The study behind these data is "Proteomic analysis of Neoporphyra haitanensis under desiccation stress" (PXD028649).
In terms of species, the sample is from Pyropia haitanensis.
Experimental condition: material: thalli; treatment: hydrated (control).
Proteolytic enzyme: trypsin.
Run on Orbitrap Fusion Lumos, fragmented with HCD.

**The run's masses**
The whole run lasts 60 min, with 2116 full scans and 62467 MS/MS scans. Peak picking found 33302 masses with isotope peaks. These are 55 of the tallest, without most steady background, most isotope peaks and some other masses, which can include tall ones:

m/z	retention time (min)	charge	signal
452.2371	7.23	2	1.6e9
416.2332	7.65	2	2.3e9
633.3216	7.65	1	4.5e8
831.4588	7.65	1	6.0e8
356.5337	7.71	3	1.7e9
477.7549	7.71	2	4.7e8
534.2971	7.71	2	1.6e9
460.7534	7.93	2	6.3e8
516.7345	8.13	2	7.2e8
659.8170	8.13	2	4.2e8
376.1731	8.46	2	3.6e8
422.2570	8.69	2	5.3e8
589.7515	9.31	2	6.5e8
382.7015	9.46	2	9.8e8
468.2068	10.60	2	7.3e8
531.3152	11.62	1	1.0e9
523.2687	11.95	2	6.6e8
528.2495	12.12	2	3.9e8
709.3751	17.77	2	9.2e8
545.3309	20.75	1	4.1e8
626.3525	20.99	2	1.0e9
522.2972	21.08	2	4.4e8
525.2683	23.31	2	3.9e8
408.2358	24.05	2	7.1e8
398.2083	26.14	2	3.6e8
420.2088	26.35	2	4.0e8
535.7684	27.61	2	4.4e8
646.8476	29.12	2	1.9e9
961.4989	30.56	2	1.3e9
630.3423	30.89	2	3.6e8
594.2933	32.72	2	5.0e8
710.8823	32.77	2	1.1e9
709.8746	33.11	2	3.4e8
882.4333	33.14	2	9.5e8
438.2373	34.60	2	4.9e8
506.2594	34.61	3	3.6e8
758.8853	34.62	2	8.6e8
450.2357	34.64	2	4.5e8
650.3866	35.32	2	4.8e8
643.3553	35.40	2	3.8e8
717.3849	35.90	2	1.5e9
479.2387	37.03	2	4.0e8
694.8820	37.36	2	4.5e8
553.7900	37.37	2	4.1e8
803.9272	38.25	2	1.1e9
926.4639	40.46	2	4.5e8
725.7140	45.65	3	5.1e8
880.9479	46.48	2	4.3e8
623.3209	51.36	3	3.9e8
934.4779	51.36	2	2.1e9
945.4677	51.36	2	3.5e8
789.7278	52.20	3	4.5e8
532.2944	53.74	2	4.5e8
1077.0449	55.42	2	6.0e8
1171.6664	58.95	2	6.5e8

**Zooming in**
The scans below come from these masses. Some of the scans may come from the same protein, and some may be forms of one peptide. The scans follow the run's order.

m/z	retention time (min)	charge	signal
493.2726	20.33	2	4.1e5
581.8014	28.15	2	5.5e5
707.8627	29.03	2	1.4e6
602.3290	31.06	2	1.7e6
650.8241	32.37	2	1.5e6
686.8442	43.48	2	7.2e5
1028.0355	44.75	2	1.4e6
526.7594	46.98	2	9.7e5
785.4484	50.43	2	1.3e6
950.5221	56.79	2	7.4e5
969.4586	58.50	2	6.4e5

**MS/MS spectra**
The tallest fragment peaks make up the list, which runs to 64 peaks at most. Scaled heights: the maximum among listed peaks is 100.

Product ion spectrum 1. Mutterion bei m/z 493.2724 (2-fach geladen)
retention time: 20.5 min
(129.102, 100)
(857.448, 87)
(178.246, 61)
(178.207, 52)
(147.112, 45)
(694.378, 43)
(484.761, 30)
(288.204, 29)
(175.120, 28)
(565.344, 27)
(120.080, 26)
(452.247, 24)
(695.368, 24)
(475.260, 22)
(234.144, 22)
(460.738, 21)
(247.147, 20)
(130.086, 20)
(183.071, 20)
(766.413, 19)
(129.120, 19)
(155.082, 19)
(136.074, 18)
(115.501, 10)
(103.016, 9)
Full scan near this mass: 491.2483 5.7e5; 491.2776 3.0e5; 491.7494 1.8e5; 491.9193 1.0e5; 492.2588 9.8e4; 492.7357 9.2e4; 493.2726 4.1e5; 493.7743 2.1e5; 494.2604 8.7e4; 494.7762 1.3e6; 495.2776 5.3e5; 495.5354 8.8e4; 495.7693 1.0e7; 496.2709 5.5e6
Proposed peptide: KYELFASK
Confidence: firm, 99%
From: Uncharacterized protein (I4F81_004999, A0ACC3BWU2, Pyropia yezoensis)
Marked peaks: 120.080 is imm F; 129.102 is y1-H2O+; 130.086 is y1-NH3+; 136.074 is imm Y; 147.112 is y1+; 234.144 is y2+; 452.247 is y4+; 484.761 is precursor-NH3++; 565.344 is y5+; 694.378 is y6+; 857.448 is y7+

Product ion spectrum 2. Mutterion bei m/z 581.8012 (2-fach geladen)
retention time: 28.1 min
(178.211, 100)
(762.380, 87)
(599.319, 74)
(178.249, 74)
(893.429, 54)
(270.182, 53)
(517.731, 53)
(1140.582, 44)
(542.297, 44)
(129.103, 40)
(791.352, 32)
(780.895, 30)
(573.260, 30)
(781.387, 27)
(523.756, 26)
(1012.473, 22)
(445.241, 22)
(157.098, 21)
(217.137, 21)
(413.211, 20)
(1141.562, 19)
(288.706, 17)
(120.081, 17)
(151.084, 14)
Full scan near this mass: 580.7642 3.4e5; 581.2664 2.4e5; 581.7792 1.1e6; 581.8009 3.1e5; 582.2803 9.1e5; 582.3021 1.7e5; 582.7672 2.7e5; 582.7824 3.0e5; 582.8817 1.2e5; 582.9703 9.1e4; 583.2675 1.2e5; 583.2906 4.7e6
Proposed peptide: GVLMYGPPGSGK
Confidence: firm, 99%
From: Uncharacterized protein (I4F81_004999, A0ACC3BWU2, Pyropia yezoensis)
Marked peaks: 129.103 is a2+; 157.098 is b2+; 270.182 is b3+; 445.241 is y5+; 542.297 is y6+; 599.319 is y7+; 762.380 is y8+; 893.429 is y9+

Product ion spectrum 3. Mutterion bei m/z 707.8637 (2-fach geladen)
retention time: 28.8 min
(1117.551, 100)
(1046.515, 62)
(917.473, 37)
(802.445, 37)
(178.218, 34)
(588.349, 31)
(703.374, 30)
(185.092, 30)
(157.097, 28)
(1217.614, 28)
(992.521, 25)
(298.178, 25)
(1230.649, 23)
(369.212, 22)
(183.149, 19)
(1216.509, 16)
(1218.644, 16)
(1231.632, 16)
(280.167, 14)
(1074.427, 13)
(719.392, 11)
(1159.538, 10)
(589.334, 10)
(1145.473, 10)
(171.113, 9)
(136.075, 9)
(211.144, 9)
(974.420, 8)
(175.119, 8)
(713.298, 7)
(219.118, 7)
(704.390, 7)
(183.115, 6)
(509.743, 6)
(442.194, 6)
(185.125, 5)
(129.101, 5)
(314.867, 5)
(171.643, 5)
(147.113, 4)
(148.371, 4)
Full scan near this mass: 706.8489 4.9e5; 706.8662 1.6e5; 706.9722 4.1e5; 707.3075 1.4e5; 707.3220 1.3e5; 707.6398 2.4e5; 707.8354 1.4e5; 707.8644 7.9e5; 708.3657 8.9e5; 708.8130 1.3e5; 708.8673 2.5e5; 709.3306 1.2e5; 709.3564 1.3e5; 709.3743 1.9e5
Proposed peptide: SPIAEDVDTGALAR
Confidence: firm, 99%
From: Uncharacterized protein (I4F81_004999, A0ACC3BWU2, Pyropia yezoensis)
Marked peaks: 157.097 is a2+; 175.119 is y1+; 183.149 is internal-PI-CO; 185.092 is b2+; 211.144 is internal-PI; 280.167 is b3-H2O+; 298.178 is b3+; 369.212 is b4+; 588.349 is y6+; 703.374 is y7+; 802.445 is y8+; 917.473 is y9+; 1046.515 is y10+; 1117.551 is y11+; 1230.649 is y12+

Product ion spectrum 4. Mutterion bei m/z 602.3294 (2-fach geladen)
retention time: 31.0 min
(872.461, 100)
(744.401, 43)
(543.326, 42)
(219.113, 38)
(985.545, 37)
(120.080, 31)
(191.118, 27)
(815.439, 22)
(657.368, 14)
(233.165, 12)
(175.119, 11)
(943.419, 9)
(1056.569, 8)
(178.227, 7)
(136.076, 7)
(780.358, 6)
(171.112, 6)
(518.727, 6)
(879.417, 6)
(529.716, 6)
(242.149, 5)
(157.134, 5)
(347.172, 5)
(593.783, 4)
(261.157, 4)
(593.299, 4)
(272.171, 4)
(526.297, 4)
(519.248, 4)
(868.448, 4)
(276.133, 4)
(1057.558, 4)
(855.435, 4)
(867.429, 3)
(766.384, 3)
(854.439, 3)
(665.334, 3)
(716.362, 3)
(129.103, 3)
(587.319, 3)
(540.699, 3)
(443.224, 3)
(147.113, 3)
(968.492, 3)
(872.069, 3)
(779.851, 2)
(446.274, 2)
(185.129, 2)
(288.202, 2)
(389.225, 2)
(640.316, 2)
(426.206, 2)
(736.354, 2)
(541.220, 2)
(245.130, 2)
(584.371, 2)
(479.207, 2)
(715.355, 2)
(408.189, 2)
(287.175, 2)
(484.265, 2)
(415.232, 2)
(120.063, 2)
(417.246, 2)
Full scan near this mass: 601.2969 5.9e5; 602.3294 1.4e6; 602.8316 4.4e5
Proposed peptide: FALGASNPSALR
Confidence: firm, 99%
From: Uncharacterized protein (I4F81_004999, A0ACC3BWU2, Pyropia yezoensis)
Marked peaks: 120.080 is imm F; 157.134 is internal-AL-CO; 171.112 is internal-LG; 175.119 is y1+; 185.129 is internal-AL; 191.118 is a2+; 219.113 is b2+; 242.149 is internal-ALG; 288.202 is y2+; 446.274 is y4+; 484.265 is y10-H2O++; 526.297 is y5-NH3+; 543.326 is y5+; 657.368 is y6+; 744.401 is y7+; 815.439 is y8+; 855.435 is y9-NH3+; 872.461 is y9+; 985.545 is y10+

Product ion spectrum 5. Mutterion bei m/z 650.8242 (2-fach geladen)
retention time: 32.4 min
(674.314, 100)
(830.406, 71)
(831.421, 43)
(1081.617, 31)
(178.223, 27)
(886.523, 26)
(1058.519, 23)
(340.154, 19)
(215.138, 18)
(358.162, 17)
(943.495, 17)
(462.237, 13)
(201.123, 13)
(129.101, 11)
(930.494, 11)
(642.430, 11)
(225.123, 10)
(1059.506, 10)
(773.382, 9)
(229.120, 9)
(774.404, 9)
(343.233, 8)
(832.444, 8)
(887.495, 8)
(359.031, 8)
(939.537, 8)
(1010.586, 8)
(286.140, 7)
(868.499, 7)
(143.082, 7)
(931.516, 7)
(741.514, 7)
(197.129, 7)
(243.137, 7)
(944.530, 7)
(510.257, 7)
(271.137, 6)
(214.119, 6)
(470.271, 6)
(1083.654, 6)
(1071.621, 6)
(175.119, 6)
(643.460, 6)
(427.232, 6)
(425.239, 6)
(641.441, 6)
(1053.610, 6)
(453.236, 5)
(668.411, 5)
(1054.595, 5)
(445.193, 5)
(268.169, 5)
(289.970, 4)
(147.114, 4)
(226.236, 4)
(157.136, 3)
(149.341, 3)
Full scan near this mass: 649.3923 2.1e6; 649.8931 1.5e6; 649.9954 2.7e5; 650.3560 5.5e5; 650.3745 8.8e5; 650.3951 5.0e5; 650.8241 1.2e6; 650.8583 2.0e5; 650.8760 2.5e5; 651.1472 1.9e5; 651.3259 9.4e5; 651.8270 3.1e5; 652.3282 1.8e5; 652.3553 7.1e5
Proposed peptide: ELDIGVPDETGR
Confidence: firm, 99%
From: Uncharacterized protein (I4F81_004999, A0ACC3BWU2, Pyropia yezoensis)
Marked peaks: 175.119 is y1+; 197.129 is internal-VP; 201.123 is internal-LD-CO; 215.138 is a2+; 225.123 is b2-H2O+; 229.120 is internal-LD; 243.137 is b2+; 286.140 is internal-DIG; 340.154 is b3-H2O+; 358.162 is b3+; 453.236 is b4-H2O+; 462.237 is y4+; 510.257 is b5-H2O+; 674.314 is y6+; 773.382 is y7+; 830.406 is y8+; 943.495 is y9+; 1058.519 is y10+

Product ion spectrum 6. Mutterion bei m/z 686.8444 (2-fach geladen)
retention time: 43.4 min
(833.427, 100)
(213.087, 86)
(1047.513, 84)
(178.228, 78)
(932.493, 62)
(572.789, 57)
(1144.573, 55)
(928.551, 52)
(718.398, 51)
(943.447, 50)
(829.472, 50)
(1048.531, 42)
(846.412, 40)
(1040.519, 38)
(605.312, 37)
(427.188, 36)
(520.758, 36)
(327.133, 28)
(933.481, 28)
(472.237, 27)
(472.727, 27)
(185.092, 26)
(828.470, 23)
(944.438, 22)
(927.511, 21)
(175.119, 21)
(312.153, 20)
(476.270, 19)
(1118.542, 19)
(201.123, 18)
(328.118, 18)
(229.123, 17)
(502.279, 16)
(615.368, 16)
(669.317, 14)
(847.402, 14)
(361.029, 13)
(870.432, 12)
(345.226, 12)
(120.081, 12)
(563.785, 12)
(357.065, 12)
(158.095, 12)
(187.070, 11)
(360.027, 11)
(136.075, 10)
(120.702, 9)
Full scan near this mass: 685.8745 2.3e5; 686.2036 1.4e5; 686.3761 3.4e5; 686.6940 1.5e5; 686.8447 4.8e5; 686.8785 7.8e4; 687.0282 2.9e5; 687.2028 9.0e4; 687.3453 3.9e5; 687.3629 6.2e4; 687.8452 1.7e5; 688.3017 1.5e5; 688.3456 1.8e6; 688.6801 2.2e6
Proposed peptide: LDPDVDLEMVAR
Confidence: firm, 99%
From: Uncharacterized protein (I4F81_004999, A0ACC3BWU2, Pyropia yezoensis)
Marked peaks: 158.095 is y1-NH3+; 175.119 is y1+; 201.123 is a2+; 229.123 is b2+; 328.118 is internal-DPD; 345.226 is y3+; 427.188 is internal-DPDV; 476.270 is y4+; 563.785 is y10-H2O++; 572.789 is y10++; 605.312 is y5+; 669.317 is internal-PDVDLE; 718.398 is y6+; 833.427 is y7+; 932.493 is y8+; 1047.513 is y9+; 1144.573 is y10+

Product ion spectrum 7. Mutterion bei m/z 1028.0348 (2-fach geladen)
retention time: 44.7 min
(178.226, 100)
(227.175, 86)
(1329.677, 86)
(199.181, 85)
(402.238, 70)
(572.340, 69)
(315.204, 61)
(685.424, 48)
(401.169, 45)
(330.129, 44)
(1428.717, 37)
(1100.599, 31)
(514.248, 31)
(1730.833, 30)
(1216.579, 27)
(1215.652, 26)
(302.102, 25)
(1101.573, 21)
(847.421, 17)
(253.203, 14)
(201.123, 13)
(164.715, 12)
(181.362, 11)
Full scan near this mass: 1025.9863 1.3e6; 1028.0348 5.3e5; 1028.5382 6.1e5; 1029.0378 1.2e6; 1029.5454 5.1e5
Proposed peptide: LIVDDAVNDDNSVIGLSPAK
Confidence: good, 90%
From: Uncharacterized protein (I4F81_004999, A0ACC3BWU2, Pyropia yezoensis)
Marked peaks: 199.181 is a2+; 201.123 is y2-NH3+; 227.175 is b2+; 315.204 is y3+; 330.129 is internal-VDD; 401.169 is internal-VDDA; 402.238 is y4+; 572.340 is y6+; 685.424 is y7+; 1100.599 is y11+; 1329.677 is y13+; 1428.717 is y14+

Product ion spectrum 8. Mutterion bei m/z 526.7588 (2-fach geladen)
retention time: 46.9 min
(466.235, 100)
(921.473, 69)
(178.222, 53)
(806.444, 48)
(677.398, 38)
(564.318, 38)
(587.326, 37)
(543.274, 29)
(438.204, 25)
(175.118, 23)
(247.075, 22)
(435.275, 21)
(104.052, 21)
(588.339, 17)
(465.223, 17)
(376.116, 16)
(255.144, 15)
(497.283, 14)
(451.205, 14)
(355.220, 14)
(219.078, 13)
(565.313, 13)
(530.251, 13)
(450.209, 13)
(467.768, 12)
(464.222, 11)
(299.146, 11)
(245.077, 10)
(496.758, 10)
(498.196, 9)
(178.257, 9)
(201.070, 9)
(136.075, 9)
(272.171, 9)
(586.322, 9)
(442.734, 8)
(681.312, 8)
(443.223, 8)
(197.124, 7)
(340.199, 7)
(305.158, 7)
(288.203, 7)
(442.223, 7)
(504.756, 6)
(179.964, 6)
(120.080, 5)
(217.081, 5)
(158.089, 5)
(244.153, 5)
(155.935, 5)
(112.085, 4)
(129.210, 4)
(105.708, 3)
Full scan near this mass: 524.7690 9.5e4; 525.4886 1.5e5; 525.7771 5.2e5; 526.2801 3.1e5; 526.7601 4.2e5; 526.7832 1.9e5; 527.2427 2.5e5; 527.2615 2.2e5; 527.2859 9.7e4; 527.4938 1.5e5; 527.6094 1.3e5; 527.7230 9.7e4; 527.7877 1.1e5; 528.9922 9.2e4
Proposed peptide: MDELELFR
Confidence: firm, 99%
From: Uncharacterized protein (I4F81_004999, A0ACC3BWU2, Pyropia yezoensis)
Marked peaks: 104.052 is imm M; 120.080 is imm F; 158.089 is y1-NH3+; 175.118 is y1+; 219.078 is a2+; 247.075 is b2+; 305.158 is y2-NH3+; 376.116 is b3+; 435.275 is y3+; 564.318 is y4+; 677.398 is y5+; 806.444 is y6+; 921.473 is y7+

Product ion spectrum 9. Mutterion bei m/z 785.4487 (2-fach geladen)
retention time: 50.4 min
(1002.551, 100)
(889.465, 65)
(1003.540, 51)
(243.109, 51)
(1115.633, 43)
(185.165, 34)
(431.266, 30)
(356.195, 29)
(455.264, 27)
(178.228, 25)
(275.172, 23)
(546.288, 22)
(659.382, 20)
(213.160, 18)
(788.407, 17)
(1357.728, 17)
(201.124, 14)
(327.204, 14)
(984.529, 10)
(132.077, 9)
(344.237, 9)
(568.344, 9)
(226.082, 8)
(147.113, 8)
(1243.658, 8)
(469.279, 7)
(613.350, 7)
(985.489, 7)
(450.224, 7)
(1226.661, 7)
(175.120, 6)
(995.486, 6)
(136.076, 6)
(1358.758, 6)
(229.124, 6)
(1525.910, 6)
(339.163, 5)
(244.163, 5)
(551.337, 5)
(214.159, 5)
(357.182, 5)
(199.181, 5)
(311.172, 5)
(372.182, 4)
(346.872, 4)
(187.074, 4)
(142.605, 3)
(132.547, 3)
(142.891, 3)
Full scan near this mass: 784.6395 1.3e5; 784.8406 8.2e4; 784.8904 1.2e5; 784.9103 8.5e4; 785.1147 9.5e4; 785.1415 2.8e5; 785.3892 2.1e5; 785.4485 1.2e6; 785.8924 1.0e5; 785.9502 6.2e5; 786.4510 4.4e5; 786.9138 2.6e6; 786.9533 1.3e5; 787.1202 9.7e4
Proposed peptide: VINQILTEIDGVGAK
Confidence: firm, 99%
From: Uncharacterized protein (I4F81_004999, A0ACC3BWU2, Pyropia yezoensis)
Marked peaks: 147.113 is y1+; 185.165 is a2+; 201.124 is y2-NH3+; 213.160 is b2+; 243.109 is internal-NQ; 275.172 is y3+; 327.204 is b3+; 356.195 is internal-INQ; 431.266 is y5+; 455.264 is b4+; 469.279 is internal-INQI; 546.288 is y6+; 568.344 is b5+; 613.350 is y12-H2O++; 659.382 is y7+; 788.407 is y8+; 889.465 is y9+; 984.529 is y10-H2O+; 1002.551 is y10+; 1115.633 is y11+; 1226.661 is y12-NH3+; 1357.728 is y13+

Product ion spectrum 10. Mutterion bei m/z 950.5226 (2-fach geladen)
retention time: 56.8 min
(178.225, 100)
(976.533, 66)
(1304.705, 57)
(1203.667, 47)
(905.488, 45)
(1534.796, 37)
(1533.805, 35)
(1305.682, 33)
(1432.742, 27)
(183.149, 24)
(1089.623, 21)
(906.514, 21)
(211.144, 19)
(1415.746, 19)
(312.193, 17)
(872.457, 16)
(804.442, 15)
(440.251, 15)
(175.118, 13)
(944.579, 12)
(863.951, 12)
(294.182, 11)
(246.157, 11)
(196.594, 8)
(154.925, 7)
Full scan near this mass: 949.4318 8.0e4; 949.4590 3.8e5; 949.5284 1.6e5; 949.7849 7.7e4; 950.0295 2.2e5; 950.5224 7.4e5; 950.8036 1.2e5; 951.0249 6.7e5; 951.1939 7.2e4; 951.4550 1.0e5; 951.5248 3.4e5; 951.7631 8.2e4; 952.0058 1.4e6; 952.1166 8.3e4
Proposed peptide: GVPLTQTNLATSLMNIAR
Confidence: firm, 99%
From: Uncharacterized protein (I4F81_011733, A0ACC3CG36, Pyropia yezoensis)
Marked peaks: 175.118 is y1+; 183.149 is internal-PL-CO; 211.144 is internal-PL; 246.157 is y2+; 294.182 is internal-PLT-H2O; 312.193 is internal-PLT; 440.251 is internal-PLTQ; 804.442 is y7+; 863.951 is y16-NH3++; 905.488 is y8+; 906.514 is b9-H2O+; 976.533 is y9+; 1089.623 is y10+; 1203.667 is y11+; 1304.705 is y12+; 1415.746 is y13-NH3+; 1432.742 is y13+; 1533.805 is y14+; 1534.796 is y14+ M+1

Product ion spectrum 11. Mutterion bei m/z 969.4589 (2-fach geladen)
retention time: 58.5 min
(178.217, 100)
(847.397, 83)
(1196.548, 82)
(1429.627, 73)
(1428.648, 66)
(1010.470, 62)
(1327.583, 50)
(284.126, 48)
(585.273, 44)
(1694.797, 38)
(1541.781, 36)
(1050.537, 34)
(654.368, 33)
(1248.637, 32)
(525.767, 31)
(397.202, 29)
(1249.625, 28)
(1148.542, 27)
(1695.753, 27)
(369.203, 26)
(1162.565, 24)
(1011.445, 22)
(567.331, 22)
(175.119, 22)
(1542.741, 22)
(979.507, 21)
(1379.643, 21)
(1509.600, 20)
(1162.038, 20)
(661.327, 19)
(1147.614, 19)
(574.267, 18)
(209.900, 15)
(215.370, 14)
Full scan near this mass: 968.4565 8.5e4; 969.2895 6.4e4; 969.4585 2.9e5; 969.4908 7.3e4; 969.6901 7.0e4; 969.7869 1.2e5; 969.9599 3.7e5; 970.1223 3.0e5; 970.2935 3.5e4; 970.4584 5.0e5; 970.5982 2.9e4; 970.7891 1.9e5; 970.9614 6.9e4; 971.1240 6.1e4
Proposed peptide: GPELLTMW[Oxidation]FGESEGNVR
Confidence: tentative, 55%
Not ruled out: GPELLTM[Oxidation]WFGESEGNVR [tentative, 45%]
Too few site-determining ions to place the modification firmly.
From: Uncharacterized protein (I4F81_004999, A0ACC3BWU2, Pyropia yezoensis)
Marked peaks (top candidate): 175.119 is y1+; 284.126 is b3+; 397.202 is b4+; 661.327 is y6+; 847.397 is y8+; 1148.542 is b10+; 1196.548 is y10+; 1327.583 is y11+; 1428.648 is y12+

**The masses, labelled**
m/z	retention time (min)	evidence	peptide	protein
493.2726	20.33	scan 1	KYELFASK	Uncharacterized protein (A0ACC3BWU2)
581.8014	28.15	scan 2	GVLMYGPPGSGK	Uncharacterized protein (A0ACC3BWU2)
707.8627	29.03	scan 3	SPIAEDVDTGALAR	Uncharacterized protein (A0ACC3BWU2)
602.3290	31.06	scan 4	FALGASNPSALR	Uncharacterized protein (A0ACC3BWU2)
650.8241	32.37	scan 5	ELDIGVPDETGR	Uncharacterized protein (A0ACC3BWU2)
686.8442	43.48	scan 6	LDPDVDLEMVAR	Uncharacterized protein (A0ACC3BWU2)
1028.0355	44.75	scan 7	LIVDDAVNDDNSVIGLSPAK	Uncharacterized protein (A0ACC3BWU2)
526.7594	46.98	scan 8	MDELELFR	Uncharacterized protein (A0ACC3BWU2)
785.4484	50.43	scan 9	VINQILTEIDGVGAK	Uncharacterized protein (A0ACC3BWU2)
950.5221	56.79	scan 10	GVPLTQTNLATSLMNIAR	Uncharacterized protein (A0ACC3CG36)
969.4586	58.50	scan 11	GPELLTMW[Oxidation]FGESEGNVR (site uncertain)	Uncharacterized protein (A0ACC3BWU2)

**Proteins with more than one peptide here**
- Scans 1, 2, 3, 4, 5, 6, 7, 8, 9 and 11: 10 peptides of Uncharacterized protein (I4F81_004999, A0ACC3BWU2, Pyropia yezoensis). These scans cover residues 45-72, 258-269, 384-395, 408-419, 472-483, 562-578, 618-632, 682-695 and 794-801 of its 849 residues.